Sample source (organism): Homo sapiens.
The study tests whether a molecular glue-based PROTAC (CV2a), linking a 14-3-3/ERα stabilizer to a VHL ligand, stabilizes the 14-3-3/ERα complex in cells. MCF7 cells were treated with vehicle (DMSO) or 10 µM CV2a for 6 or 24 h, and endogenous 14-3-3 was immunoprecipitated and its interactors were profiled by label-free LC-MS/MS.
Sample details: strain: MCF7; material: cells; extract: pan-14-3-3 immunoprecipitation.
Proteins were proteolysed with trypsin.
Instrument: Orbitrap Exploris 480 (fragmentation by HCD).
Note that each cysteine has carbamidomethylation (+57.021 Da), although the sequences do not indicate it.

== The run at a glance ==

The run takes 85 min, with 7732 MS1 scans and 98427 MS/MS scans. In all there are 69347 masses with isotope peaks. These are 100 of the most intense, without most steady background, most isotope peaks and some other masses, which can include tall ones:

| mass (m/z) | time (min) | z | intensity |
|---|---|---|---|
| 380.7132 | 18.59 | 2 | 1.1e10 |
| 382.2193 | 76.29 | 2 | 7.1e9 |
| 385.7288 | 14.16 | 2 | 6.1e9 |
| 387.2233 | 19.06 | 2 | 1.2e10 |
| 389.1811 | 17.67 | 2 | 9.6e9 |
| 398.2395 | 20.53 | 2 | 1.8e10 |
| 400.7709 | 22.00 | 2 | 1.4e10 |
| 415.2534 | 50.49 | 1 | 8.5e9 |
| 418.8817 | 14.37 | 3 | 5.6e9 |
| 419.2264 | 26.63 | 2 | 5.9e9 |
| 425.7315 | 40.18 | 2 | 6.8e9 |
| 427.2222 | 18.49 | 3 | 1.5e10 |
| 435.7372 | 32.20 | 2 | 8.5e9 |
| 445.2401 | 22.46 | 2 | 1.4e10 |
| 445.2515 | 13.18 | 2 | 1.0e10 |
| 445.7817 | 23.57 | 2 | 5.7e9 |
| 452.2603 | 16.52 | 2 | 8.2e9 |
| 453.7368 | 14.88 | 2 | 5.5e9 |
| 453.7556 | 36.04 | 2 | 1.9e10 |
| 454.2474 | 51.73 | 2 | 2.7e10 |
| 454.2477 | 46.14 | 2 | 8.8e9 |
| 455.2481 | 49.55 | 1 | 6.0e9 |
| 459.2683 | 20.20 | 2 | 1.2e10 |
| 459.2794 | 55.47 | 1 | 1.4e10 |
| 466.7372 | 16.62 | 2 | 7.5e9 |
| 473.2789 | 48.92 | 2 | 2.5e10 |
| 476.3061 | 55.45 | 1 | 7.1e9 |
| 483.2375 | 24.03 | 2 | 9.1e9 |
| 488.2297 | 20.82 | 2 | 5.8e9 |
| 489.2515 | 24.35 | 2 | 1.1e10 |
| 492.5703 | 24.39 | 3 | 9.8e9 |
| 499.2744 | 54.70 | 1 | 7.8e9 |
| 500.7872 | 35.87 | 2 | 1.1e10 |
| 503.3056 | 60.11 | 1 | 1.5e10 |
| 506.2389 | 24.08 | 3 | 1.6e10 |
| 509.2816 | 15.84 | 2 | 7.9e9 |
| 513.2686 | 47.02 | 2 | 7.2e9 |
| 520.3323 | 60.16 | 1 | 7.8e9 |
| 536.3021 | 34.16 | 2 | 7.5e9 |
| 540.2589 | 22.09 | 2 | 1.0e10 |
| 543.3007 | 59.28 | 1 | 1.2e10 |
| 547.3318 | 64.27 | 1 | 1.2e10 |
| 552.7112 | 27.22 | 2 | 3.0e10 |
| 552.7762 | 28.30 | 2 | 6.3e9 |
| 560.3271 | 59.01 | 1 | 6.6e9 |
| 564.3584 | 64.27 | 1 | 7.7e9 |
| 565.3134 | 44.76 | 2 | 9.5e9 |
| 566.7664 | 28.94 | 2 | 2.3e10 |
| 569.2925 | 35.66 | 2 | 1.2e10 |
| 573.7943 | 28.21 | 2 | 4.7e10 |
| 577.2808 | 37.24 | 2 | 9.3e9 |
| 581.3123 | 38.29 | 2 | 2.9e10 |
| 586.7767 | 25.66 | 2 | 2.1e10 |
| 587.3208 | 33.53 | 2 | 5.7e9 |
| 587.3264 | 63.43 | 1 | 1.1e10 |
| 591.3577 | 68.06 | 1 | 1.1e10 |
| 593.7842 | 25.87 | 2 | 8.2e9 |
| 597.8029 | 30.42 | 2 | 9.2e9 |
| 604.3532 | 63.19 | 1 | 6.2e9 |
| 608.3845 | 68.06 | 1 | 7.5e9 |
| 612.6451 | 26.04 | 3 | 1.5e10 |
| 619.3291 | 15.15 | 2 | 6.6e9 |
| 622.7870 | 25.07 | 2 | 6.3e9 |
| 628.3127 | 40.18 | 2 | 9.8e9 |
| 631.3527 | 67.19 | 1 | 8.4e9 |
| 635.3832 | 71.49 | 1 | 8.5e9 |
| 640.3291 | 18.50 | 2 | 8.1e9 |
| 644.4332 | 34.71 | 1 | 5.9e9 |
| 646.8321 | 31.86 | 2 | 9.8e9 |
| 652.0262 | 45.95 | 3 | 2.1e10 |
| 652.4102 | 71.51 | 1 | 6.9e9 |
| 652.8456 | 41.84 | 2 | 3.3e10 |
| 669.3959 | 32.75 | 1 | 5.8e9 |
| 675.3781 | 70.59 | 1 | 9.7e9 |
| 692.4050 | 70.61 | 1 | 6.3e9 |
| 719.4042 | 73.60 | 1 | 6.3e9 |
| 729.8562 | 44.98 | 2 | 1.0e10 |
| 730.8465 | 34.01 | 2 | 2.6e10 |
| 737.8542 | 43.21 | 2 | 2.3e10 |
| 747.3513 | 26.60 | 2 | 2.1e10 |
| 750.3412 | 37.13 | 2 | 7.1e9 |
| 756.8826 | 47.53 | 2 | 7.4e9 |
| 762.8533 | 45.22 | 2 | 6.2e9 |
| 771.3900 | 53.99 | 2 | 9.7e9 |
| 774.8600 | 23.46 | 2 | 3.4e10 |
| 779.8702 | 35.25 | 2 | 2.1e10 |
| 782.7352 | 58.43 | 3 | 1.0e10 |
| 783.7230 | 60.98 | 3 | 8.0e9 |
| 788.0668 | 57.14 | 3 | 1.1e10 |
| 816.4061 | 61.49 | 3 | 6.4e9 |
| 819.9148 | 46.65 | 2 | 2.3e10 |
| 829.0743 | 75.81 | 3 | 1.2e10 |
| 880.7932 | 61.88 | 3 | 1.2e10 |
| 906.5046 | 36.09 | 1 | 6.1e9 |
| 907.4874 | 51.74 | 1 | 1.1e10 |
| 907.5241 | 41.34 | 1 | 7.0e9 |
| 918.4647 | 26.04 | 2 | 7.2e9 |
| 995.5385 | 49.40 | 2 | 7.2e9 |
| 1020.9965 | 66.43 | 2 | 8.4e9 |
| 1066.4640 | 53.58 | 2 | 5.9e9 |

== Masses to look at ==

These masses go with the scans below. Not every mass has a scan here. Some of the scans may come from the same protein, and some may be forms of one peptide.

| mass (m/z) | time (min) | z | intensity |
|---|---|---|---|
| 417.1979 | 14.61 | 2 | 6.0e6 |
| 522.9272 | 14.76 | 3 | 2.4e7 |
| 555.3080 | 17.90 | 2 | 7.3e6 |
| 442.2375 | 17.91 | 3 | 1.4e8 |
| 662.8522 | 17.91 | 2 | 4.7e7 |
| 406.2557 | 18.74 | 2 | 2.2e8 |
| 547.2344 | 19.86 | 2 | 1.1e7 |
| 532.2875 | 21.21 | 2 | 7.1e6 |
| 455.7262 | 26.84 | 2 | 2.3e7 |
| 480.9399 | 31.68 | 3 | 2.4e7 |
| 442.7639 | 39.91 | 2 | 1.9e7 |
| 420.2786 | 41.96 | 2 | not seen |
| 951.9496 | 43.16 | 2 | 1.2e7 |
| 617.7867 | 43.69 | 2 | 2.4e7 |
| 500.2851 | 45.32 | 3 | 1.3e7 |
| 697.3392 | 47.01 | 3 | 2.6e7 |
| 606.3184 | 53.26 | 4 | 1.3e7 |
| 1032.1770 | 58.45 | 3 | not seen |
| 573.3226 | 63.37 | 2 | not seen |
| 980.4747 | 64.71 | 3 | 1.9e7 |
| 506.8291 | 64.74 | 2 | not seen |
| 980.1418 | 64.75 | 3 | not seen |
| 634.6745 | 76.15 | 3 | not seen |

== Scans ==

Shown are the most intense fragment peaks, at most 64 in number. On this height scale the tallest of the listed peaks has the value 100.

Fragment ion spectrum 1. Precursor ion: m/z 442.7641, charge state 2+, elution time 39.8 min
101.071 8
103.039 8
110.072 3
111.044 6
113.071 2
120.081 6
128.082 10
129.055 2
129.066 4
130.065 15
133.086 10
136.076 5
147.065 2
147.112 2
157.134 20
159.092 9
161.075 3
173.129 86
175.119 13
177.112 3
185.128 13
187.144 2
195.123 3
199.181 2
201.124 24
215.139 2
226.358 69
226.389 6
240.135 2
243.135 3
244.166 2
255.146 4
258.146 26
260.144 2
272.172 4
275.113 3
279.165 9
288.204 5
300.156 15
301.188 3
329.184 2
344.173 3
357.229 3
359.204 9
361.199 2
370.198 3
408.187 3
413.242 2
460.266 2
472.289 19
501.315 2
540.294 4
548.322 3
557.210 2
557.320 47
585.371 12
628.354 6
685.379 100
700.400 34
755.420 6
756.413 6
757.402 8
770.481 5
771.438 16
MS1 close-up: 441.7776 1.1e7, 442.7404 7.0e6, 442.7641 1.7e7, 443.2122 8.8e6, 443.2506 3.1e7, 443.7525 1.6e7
Possible sequences: {"LADILSPR": "99%"}
From: Rho guanine nucleotide exchange factor 17 (ARHGEF17, Q96PE2)
Fragment assignments: 175.119 y1, 272.172 y2, 359.204 y3, 472.289 y4, 585.371 y5, 700.400 y6, 771.438 y7, 185.128 b2, 300.156 b3, 413.242 b4, 255.146 y2-NH3, 157.134 a2

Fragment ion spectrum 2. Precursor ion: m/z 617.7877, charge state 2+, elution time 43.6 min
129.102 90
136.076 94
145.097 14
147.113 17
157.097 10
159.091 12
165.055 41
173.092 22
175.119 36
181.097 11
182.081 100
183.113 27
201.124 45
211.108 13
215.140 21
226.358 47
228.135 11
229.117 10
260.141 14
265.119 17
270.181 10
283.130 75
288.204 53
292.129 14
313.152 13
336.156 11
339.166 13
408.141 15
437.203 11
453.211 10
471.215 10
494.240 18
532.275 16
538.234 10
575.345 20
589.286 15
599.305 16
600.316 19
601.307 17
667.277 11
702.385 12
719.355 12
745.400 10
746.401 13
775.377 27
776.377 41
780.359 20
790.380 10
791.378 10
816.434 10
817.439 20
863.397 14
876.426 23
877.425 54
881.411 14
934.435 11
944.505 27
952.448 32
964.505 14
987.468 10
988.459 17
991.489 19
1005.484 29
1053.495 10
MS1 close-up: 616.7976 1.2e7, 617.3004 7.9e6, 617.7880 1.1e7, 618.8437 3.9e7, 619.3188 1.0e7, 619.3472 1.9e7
Possible sequences: {"MKYDEITATY": "99%"}
From: MAP/microtubule affinity-regulating kinase 3 (MARK3, P27448)
Fragment assignments: 182.081 y1, 283.130 y2, 260.141 b2, 538.234 b4, 667.277 b5, 780.359 b6, 881.411 b7, 952.448 b8, 1053.495 b9, 265.119 y2-H2O, 336.156 y3-H2O, 437.203 y4-H2O, 863.397 b7-H2O, 934.435 b8-H2O, 408.141 YDE internal, 136.076 immonium Y

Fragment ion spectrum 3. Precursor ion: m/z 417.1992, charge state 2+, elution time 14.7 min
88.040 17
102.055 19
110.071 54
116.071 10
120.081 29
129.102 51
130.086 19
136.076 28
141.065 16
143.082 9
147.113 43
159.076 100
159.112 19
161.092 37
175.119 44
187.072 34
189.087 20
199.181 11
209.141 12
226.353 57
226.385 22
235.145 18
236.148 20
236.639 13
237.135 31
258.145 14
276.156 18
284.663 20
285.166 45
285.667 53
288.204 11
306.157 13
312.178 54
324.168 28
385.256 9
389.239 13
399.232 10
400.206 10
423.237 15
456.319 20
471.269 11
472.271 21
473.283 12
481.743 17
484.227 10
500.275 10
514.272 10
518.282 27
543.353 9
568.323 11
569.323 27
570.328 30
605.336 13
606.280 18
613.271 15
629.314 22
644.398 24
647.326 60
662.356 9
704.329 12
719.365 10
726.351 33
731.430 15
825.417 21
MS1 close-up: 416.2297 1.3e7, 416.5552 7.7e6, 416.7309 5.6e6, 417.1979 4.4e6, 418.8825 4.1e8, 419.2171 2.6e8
Possible sequences: {"DAEELEK": "99%"}
From: Spectrin alpha chain, non-erythrocytic 1 (SPTAN1, Q13813)
Fragment assignments: 147.113 y1, 276.156 y2, 389.239 y3, 518.282 y4, 647.326 y5, 324.168 y5²⁺, 187.072 b2, 129.102 y1-H2O, 130.086 y1-NH3, 258.145 y2-H2O, 500.275 y4-H2O, 629.314 y5-H2O, 88.040 a1, 159.076 a2, 102.055 immonium E
Probable second peptide in the scan: VSVHVIEGDHR [z=3] - 175.119 y1, 312.178 y2, 423.237 b4, 484.227 y4, 613.271 y5, 726.351 y6

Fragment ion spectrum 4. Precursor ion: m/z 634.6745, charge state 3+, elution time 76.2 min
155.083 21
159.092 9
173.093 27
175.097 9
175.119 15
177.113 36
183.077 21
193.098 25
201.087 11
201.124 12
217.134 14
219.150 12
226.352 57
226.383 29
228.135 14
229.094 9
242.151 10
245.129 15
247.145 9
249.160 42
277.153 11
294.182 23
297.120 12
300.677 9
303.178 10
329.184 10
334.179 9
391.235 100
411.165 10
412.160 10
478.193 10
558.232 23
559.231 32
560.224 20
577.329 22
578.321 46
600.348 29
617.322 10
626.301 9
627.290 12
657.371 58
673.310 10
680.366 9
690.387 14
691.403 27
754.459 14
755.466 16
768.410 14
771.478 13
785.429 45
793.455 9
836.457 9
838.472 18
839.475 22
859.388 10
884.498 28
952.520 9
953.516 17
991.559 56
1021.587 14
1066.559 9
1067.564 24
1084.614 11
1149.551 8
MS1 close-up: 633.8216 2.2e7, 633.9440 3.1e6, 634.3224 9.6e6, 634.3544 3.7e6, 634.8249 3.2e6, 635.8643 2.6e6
Possible sequences: {"GYQEVIQSIVQGPGTLGR": "90%"}
From: Rho guanine nucleotide exchange factor 17 (ARHGEF17, Q96PE2)
Fragment assignments: 175.119 y1, 600.348 y6, 300.677 y6²⁺, 657.371 y7, 329.184 y7²⁺, 785.429 y8, 884.498 y9, 1084.614 y11, 478.193 b4, 768.410 y8-NH3, 193.098 a2

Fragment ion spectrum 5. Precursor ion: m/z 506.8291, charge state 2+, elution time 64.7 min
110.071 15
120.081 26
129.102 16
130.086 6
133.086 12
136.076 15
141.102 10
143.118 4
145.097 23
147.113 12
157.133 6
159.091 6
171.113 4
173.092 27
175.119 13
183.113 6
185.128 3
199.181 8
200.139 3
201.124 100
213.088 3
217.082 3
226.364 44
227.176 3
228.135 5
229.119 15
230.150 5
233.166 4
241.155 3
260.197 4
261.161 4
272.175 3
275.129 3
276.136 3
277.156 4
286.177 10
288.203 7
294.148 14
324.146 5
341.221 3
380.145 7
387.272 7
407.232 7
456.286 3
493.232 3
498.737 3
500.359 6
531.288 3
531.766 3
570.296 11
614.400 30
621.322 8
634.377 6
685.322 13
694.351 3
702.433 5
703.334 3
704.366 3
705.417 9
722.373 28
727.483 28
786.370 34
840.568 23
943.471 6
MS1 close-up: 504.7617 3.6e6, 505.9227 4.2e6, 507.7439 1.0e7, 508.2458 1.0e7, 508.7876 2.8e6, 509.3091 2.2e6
Possible sequences: {"TALLNIVLR": "99%"}
From: BTB/POZ domain-containing protein 9 (BTBD9, Q96Q07)
Fragment assignments: 175.119 y1, 288.203 y2, 387.272 y3, 500.359 y4, 614.400 y5, 727.483 y6, 840.568 y7, 173.092 b2, 286.177 b3, 145.097 a2, 341.221 LLN internal

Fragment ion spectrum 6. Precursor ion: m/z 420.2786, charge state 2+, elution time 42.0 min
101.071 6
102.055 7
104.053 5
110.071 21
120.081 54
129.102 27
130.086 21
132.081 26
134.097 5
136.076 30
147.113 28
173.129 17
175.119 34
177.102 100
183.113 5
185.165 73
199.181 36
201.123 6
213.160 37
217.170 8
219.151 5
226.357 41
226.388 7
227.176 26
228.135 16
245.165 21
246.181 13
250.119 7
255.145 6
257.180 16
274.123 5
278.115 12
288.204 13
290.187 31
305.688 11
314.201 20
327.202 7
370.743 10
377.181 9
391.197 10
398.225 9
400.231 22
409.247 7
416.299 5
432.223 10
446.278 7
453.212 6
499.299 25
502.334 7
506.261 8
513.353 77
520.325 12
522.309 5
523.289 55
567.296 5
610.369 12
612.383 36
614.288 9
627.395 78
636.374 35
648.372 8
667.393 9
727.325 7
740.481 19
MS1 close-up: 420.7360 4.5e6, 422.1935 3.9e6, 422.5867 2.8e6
Possible sequences: {"VLNPIKR": "95%"}
From: MAP/microtubule affinity-regulating kinase 3 (MARK3, P27448) (or a close relative)
Fragment assignments: 175.119 y1, 416.299 y3, 513.353 y4, 257.180 y4²⁺, 627.395 y5, 314.201 y5²⁺, 740.481 y6, 370.743 y6²⁺, 213.160 b2, 327.202 b3, 610.369 y5-NH3, 305.688 y5-NH3²⁺, 185.165 a2

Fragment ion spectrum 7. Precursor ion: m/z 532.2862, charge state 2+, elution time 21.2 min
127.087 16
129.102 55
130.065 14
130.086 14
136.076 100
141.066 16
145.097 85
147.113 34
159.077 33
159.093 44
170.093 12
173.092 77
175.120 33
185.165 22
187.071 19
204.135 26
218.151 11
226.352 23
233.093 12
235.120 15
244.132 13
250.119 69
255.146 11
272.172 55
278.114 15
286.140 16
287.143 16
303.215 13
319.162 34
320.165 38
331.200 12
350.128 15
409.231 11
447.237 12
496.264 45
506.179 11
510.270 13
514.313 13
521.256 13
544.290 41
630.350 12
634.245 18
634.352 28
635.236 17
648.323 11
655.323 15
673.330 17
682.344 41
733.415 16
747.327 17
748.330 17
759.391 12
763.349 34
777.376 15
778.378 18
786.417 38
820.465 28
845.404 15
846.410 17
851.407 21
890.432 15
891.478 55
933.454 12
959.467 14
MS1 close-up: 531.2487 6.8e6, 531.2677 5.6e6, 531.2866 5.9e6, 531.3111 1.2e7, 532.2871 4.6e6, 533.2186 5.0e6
Possible sequences: {"TAASVIDTASK": "98%"}
From: Rho guanine nucleotide exchange factor 17 (ARHGEF17, Q96PE2)
Fragment assignments: 147.113 y1, 521.256 y5, 634.352 y6, 733.415 y7, 891.478 y9, 173.092 b2, 244.132 b3, 759.391 b8, 129.102 y1-H2O, 130.086 y1-NH3, 145.097 a2

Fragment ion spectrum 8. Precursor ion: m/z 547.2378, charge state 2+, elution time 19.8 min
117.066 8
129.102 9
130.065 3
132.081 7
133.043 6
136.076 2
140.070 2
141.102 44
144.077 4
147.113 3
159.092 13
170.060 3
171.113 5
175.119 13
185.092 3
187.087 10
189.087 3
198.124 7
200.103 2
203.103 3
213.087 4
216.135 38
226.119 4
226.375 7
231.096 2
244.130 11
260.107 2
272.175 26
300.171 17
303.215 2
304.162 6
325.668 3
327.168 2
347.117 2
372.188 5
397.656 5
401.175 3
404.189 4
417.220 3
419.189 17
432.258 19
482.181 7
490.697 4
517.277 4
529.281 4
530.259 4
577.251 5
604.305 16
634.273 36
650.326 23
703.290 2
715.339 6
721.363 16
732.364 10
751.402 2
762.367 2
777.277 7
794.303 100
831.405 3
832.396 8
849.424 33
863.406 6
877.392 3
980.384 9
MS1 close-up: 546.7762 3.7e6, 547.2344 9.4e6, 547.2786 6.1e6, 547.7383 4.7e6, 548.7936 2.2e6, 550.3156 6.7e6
Possible sequences: {"LWCGCQNR": "99%"}
From: Rho guanine nucleotide exchange factor 17 (ARHGEF17, Q96PE2)
Fragment assignments: 175.119 y1, 417.220 y3, 577.251 y4, 634.273 y5, 794.303 y6, 397.656 y6²⁺, 980.384 y7, 490.697 y7²⁺, 300.171 b2, 777.277 y6-NH3, 482.181 y7-NH3²⁺, 272.175 a2, 133.043 immonium C(cam), 159.092 immonium W
Probable second peptide in the scan: ETMQSLNDR [z=2] - 231.096 b2, 404.189 y3, 517.277 y4, 604.305 y5, 732.364 y6, 863.406 y7

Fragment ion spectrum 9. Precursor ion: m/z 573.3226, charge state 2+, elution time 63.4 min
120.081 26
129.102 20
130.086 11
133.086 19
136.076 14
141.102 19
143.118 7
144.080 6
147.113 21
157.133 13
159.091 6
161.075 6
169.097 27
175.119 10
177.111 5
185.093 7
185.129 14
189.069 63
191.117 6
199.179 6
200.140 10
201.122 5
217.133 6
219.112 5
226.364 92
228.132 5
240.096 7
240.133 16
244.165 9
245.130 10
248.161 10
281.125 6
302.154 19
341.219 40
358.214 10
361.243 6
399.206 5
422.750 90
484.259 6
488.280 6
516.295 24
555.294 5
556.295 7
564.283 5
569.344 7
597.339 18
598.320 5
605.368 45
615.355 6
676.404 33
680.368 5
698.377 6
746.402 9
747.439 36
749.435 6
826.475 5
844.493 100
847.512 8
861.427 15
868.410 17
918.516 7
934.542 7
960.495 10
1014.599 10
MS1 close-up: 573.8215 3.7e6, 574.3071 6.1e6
Possible sequences: {"MGLPAAPFLTK": "99%"}
From: Ataxin-1 (ATXN1, P54253)
Fragment assignments: 147.113 y1, 248.161 y2, 361.243 y3, 605.368 y5, 676.404 y6, 747.439 y7, 844.493 y8, 422.750 y8²⁺, 1014.599 y10, 189.069 b2, 302.154 b3, 399.206 b4, 129.102 y1-H2O, 130.086 y1-NH3, 826.475 y8-H2O, 161.075 a2, 141.102 PA-CO internal, 169.097 PA internal, 217.133 PF-CO internal, 240.133 PAA internal, 245.130 PF internal, 358.214 PFL internal, 484.259 PAAPF internal, 597.339 PAAPFL internal, 120.081 immonium F

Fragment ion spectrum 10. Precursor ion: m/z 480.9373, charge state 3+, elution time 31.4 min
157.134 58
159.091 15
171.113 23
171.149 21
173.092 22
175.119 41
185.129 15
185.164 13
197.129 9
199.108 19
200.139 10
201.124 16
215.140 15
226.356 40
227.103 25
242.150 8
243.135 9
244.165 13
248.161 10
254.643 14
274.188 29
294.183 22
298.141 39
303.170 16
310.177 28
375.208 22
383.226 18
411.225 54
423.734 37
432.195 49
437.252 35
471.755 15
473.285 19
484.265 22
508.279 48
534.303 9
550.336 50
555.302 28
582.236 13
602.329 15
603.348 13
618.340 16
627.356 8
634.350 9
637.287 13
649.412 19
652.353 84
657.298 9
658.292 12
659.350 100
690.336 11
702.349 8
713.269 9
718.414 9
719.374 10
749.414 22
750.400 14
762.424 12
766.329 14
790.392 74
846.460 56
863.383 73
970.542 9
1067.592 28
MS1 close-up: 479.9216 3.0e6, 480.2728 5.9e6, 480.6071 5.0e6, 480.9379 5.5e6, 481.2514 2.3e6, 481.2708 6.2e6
Possible sequences: {"ALPEALPPPATAHR": "99%"}
From: Rho guanine nucleotide exchange factor 17 (ARHGEF17, Q96PE2)
Fragment assignments: 175.119 y1, 484.265 y4, 555.302 y5, 652.353 y6, 749.414 y7, 375.208 y7²⁺, 846.460 y8, 423.734 y8²⁺, 185.129 b2, 411.225 b4, 634.350 y6-H2O, 157.134 a2, 298.141 PEA internal, 508.279 PEALP internal

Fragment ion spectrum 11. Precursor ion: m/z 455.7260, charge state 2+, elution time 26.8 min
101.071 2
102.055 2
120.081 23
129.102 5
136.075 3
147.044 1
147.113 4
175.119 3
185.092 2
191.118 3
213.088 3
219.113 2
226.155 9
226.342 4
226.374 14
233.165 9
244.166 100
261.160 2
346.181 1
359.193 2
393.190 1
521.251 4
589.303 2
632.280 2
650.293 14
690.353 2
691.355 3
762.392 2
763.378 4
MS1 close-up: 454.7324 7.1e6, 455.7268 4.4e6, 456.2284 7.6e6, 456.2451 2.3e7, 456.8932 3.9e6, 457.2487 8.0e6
Possible sequences: {"FLEQSMR": "99%"}
From: Rho guanine nucleotide exchange factor 17 (ARHGEF17, Q96PE2)
Fragment assignments: 175.119 y1, 393.190 y3, 521.251 y4, 650.293 y5, 763.378 y6, 261.160 b2, 632.280 y5-H2O, 233.165 a2, 101.071 immonium Q, 102.055 immonium E, 120.081 immonium F

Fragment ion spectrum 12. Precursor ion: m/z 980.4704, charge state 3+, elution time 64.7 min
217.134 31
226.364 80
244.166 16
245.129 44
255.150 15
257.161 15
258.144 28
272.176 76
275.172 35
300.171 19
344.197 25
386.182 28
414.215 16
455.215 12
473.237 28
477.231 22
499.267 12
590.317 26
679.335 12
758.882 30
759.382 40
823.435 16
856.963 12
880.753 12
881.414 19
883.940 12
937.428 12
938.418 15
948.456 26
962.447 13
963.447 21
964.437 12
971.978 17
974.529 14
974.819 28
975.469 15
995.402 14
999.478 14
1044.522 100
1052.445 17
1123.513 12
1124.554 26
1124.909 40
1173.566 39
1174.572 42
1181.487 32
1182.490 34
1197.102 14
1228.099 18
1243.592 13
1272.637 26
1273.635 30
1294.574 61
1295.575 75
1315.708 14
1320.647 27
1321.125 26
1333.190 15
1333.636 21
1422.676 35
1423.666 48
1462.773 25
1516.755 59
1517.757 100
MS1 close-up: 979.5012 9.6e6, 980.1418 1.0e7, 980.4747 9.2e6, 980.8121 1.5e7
Possible sequences: no confident match

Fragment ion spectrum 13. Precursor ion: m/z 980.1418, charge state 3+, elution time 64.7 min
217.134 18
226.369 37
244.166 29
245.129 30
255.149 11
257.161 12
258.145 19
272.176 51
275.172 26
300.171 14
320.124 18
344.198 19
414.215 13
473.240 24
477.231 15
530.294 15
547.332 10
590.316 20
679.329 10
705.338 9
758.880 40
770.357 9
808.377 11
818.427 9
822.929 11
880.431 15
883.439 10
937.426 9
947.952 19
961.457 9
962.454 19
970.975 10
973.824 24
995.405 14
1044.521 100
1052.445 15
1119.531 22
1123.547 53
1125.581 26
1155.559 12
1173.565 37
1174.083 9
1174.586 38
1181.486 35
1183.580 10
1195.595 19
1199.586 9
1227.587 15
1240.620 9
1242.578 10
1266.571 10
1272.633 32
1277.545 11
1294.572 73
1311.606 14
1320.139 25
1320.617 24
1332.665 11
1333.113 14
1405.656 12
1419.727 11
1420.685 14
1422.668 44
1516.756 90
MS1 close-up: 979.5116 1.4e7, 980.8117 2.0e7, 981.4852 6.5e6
Possible sequences: {"WINAGHEEDELKPFVEPELDISDQK": "99%"}
From: MAP/microtubule affinity-regulating kinase 3 (MARK3, P27448)
Fragment assignments: 275.172 y2, 477.231 y4, 590.316 y5, 705.338 y6, 818.427 y7, 1044.521 y9, 1173.565 y10, 1272.633 y11, 1516.756 y13, 758.880 y13²⁺, 822.929 y14²⁺, 1227.587 y21²⁺, 1320.139 y23²⁺, 300.171 b2, 414.215 b3, 679.329 b6, 808.377 b7, 937.426 b8, 1052.445 b9, 1181.486 b10, 1294.572 b11, 1422.668 b12, 883.439 b15²⁺, 947.952 b16²⁺, 257.161 y2-H2O, 258.145 y2-NH3, 1155.559 y10-H2O, 1311.606 y23-NH3²⁺, 1277.545 b11-NH3, 272.176 a2, 1266.571 a11, 217.134 PF-CO internal, 245.129 PF internal, 344.198 PFV internal, 473.240 PFVE internal

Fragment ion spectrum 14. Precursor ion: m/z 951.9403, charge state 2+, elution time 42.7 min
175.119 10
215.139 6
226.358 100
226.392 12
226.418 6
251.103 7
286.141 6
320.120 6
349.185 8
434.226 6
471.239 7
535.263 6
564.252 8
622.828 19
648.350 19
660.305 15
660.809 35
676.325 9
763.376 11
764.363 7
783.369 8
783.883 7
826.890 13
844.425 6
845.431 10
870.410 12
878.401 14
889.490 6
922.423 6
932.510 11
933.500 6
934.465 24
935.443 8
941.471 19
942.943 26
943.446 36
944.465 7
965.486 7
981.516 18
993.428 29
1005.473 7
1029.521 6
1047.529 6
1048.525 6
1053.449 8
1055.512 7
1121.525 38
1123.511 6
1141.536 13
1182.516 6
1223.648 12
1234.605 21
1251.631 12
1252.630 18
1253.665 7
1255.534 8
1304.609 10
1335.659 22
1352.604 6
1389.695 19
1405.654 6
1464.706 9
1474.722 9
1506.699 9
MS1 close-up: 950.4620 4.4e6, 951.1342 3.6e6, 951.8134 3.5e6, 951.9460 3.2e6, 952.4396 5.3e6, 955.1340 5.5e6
Possible sequences: {"YSSTETLKDDDLWSSR": "99%"}
From: Rho guanine nucleotide exchange factor 17 (ARHGEF17, Q96PE2)
Fragment assignments: 175.119 y1, 349.185 y3, 535.263 y4, 648.350 y5, 763.376 y6, 878.401 y7, 993.428 y8, 1121.525 y9, 1234.605 y10, 1335.659 y11, 1464.706 y12, 783.369 y13²⁺, 826.890 y14²⁺, 870.410 y15²⁺, 251.103 b2, 1255.534 b11, 320.120 b3-H2O, 942.943 prec-H2O²⁺, 943.446 prec-H2O²⁺+i
Probable second peptide in the scan: HGGSPQPLATTPLSQEPVNPPSEASPTR [z=3] - 564.252 b6, 845.431 b9, 941.471 y9, 1047.529 b11, 1055.512 y10, 1251.631 y12

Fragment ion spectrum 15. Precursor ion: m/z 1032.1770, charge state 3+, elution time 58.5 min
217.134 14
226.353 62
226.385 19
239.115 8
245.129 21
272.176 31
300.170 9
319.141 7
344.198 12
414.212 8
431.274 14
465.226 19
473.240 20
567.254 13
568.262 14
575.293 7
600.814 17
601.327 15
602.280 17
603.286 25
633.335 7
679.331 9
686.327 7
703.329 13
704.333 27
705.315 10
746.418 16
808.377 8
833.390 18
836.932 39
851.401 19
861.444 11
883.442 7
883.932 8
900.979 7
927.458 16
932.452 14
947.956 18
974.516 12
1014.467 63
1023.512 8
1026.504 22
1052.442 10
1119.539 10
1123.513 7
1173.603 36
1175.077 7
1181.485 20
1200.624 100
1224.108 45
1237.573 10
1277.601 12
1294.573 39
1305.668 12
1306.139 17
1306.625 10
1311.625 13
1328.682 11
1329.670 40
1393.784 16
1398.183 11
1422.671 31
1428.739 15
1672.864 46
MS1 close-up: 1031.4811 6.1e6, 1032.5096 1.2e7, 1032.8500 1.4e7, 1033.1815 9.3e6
Against scan 13, the neutral mass is about 156.11 Da heavier. The peaks in common include scan 13's b6, b7, b9, b10, b11, b12, b15²⁺ and b16²⁺. Shifted by that mass: scan 13's y2 to 431.274 (y3 here), y4 to 633.335 (y5 here), y5 to 746.418 (y6 here), y6 to 861.444 (y7 here), y7 to 974.516 (y8 here).
Possible sequences: {"WINAGHEEDELKPFVEPELDISDQKR": "99%"}
From: MAP/microtubule affinity-regulating kinase 3 (MARK3, P27448)
Fragment assignments: 431.274 y3, 633.335 y5, 746.418 y6, 861.444 y7, 974.516 y8, 1200.624 y10, 600.814 y10²⁺, 1329.670 y11, 1428.739 y12, 1672.864 y14, 836.932 y14²⁺, 900.979 y15²⁺, 1398.183 y24²⁺, 932.452 y24³⁺, 300.170 b2, 414.212 b3, 679.331 b6, 808.377 b7, 1052.442 b9, 1181.485 b10, 1294.573 b11, 1422.671 b12, 883.442 b15²⁺, 947.956 b16²⁺, 703.329 b12-NH3²⁺, 272.176 a2, 1026.504 prec-NH3³⁺, 217.134 PF-CO internal, 245.129 PF internal, 344.198 PFV internal, 473.240 PFVE internal

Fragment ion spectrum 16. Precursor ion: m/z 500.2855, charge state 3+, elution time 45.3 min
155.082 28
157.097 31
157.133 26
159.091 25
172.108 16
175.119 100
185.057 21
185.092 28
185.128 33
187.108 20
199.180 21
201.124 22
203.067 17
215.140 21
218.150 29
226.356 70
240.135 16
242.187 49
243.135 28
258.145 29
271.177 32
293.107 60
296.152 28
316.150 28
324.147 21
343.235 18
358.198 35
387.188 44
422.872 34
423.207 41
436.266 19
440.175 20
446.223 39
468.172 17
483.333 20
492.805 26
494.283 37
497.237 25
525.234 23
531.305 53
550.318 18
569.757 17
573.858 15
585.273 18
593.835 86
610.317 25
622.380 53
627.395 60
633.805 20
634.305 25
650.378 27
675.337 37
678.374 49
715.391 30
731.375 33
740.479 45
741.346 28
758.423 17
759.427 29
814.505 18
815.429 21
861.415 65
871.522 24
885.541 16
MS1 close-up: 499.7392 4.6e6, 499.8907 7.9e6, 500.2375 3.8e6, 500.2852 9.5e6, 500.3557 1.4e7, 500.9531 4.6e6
Possible sequences: {"QALSDLMIKPVQR": "99%"}
From: Rho guanine nucleotide exchange factor 17 (ARHGEF17, Q96PE2)
Fragment assignments: 175.119 y1, 627.395 y5, 740.479 y6, 871.522 y7, 436.266 y7²⁺, 492.805 y8²⁺, 550.318 y9²⁺, 593.835 y10²⁺, 650.378 y11²⁺, 497.237 b5-H2O, 610.317 b6-H2O, 172.108 a2, 494.283 prec-H2O³⁺, 316.150 LSD internal, 387.188 ALSD internal

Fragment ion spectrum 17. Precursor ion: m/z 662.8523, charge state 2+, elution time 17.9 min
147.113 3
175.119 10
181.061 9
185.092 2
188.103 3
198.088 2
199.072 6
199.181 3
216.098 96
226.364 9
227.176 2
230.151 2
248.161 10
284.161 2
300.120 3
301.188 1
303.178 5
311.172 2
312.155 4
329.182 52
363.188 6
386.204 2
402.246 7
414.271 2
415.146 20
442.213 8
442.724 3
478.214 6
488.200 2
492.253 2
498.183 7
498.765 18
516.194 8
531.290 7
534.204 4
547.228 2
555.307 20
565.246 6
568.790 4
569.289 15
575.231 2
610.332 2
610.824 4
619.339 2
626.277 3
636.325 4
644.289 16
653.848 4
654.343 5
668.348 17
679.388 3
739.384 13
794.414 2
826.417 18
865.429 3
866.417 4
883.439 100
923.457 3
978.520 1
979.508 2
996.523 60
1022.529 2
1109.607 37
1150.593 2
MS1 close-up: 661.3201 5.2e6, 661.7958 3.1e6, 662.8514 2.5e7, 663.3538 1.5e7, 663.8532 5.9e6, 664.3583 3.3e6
Possible sequences: {"SQLLGSAHEVQR": "99%"}
From: Spectrin alpha chain, non-erythrocytic 1 (SPTAN1, Q13813)
Fragment assignments: 175.119 y1, 303.178 y2, 402.246 y3, 531.290 y4, 668.348 y5, 739.384 y6, 826.417 y7, 883.439 y8, 996.523 y9, 498.765 y9²⁺, 1109.607 y10, 555.307 y10²⁺, 619.339 y11²⁺, 216.098 b2, 329.182 b3, 794.414 b8, 923.457 b9, 1022.529 b10, 1150.593 b11, 865.429 y8-H2O, 866.417 y8-NH3, 978.520 y9-H2O, 610.332 y11-H2O²⁺, 610.824 y11-NH3²⁺, 198.088 b2-H2O, 199.072 b2-NH3, 311.172 b3-H2O, 312.155 b3-NH3, 569.289 b6-NH3, 188.103 a2, 301.188 a3, 653.848 prec-H2O²⁺, 654.343 prec-NH3²⁺, 199.181 LL-CO internal, 227.176 LL internal

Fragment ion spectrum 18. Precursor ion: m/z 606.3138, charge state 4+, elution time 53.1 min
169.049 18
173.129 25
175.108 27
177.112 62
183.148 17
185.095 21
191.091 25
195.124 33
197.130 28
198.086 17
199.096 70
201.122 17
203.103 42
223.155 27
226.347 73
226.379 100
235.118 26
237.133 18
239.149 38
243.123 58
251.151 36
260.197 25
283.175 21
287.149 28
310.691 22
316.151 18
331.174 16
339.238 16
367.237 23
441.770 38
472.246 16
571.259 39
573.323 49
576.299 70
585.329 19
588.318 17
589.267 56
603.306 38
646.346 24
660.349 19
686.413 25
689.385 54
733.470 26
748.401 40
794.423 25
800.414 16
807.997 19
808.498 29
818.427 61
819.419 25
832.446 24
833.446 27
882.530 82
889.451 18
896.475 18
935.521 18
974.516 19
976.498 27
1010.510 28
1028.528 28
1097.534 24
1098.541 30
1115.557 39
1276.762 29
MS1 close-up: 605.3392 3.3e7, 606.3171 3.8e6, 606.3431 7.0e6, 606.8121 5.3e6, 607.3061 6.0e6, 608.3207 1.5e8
Possible sequences: {"KVEDLKTEDFIQSAEISNDLK": "90%"}
From: Ataxin-1 (ATXN1, P54253)
Fragment assignments: 260.197 y2, 576.299 y5, 689.385 y6, 818.427 y7, 976.498 y9, 472.246 b4, 585.329 b5, 603.306 b10²⁺, 800.414 y7-H2O

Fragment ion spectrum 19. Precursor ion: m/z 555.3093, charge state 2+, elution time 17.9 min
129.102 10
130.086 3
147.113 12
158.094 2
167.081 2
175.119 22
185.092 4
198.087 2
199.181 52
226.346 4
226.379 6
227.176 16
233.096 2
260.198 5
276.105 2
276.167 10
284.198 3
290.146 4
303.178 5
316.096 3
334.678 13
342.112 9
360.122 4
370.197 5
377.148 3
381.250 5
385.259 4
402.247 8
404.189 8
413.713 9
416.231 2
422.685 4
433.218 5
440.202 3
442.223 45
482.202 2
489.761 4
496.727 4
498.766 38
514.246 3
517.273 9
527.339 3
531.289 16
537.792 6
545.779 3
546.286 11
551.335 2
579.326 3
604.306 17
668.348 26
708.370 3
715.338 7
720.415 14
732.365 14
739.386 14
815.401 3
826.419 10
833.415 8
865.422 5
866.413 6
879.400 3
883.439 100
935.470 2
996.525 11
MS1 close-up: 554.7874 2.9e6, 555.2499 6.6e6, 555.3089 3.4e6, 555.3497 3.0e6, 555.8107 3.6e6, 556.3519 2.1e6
Compared with scan 17, the neutral mass is about 215.09 Da lighter. The two peak together, so the shorter may have broken off the longer in the ion source. The peaks in common include that scan's y3, y4, y5, y6, y7, y8, y9 and y9²⁺. Shifted by that mass: scan 17's b8 to 579.326 (b6 here), b9 to 708.370 (b7 here).
Possible sequences: {"LLGSAHEVQR": "99%"}
From: Spectrin alpha chain, non-erythrocytic 1 (SPTAN1, Q13813)
Fragment assignments: 175.119 y1, 303.178 y2, 402.247 y3, 531.289 y4, 668.348 y5, 334.678 y5²⁺, 739.386 y6, 370.197 y6²⁺, 826.419 y7, 413.713 y7²⁺, 883.439 y8, 442.223 y8²⁺, 996.525 y9, 498.766 y9²⁺, 227.176 b2, 284.198 b3, 579.326 b6, 708.370 b7, 158.094 y1-NH3, 865.422 y8-H2O, 866.413 y8-NH3, 433.218 y8-H2O²⁺, 489.761 y9-H2O²⁺, 199.181 a2

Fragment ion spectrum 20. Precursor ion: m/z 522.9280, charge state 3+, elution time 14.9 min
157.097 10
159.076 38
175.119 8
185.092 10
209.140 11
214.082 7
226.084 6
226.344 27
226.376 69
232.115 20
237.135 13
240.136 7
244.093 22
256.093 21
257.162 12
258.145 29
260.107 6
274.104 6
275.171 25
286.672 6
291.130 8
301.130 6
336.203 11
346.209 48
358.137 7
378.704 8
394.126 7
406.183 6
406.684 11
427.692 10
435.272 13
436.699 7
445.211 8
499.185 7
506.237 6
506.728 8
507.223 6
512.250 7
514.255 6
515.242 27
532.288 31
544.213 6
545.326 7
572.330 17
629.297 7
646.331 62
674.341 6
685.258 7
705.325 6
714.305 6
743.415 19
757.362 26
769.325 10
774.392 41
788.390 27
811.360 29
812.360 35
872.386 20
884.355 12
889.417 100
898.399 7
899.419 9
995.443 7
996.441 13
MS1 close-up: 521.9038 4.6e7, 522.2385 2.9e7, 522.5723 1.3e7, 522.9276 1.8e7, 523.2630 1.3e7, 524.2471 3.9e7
Possible sequences: {"HVVVHPSPSDYSSR": "90%"}
From: Ataxin-1 (ATXN1, P54253)
Fragment assignments: 175.119 y1, 512.250 y4, 714.305 y6, 811.360 y7, 406.183 y7²⁺, 898.399 y8, 995.443 y9, 237.135 b2, 336.203 b3, 435.272 b4, 572.330 b5, 286.672 b5²⁺, 209.140 a2

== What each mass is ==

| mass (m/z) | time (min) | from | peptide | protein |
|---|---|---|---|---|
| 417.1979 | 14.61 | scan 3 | DAEELEK | SPTAN1 |
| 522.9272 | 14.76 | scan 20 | HVVVHPSPSDYSSR | ATXN1 |
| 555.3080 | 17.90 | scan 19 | LLGSAHEVQR | SPTAN1 |
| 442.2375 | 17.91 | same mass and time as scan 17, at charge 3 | SQLLGSAHEVQR | SPTAN1 |
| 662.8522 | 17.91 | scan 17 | SQLLGSAHEVQR | SPTAN1 |
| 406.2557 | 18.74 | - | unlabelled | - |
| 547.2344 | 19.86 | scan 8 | LWCGCQNR | ARHGEF17 |
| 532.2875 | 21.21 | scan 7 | TAASVIDTASK | ARHGEF17 |
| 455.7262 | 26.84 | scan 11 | FLEQSMR | ARHGEF17 |
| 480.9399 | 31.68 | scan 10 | ALPEALPPPATAHR | ARHGEF17 |
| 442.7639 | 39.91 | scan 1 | LADILSPR | ARHGEF17 |
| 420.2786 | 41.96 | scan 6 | VLNPIKR | MARK3 (or a close relative) |
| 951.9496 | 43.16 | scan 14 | YSSTETLKDDDLWSSR | ARHGEF17 |
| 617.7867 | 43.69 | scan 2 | MKYDEITATY | MARK3 |
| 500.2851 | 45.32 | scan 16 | QALSDLMIKPVQR | ARHGEF17 |
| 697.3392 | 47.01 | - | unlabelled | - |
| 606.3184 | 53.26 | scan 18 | KVEDLKTEDFIQSAEISNDLK | ATXN1 |
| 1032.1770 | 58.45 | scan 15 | WINAGHEEDELKPFVEPELDISDQKR | MARK3 |
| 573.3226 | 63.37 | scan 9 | MGLPAAPFLTK | ATXN1 |
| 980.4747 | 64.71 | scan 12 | unlabelled | - |
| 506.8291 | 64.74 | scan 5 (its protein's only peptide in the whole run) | TALLNIVLR | BTBD9 (rests on one peptide) |
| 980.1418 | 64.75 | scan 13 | WINAGHEEDELKPFVEPELDISDQK | MARK3 |
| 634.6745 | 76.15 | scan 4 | GYQEVIQSIVQGPGTLGR | ARHGEF17 |

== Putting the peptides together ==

- Scans 1, 4, 7, 8, 10, 11, 14 and 16: 8 peptides of Rho guanine nucleotide exchange factor 17 (ARHGEF17, Q96PE2). These scans cover residues 393-408, 795-812, 888-901, 909-916, 1188-1194, 1200-1212, 1336-1346 and 1831-1838 of its 2063 residues.
- Scans 2, 6, 13 and 15: 4 peptides of MAP/microtubule affinity-regulating kinase 3 (MARK3, P27448). These scans cover residues 289-295, 306-331 and 352-361 of its 753 residues. 1 of the peptides could also come from a close relative.
- Scans 3, 17 and 19: 3 peptides of Spectrin alpha chain, non-erythrocytic 1 (SPTAN1, Q13813). These scans cover residues 52-58 and 1226-1237 of its 2472 residues.
- Scans 9, 18 and 20: 3 peptides of Ataxin-1 (ATXN1, P54253). These scans cover residues 360-373, 589-609 and 750-760 of its 815 residues.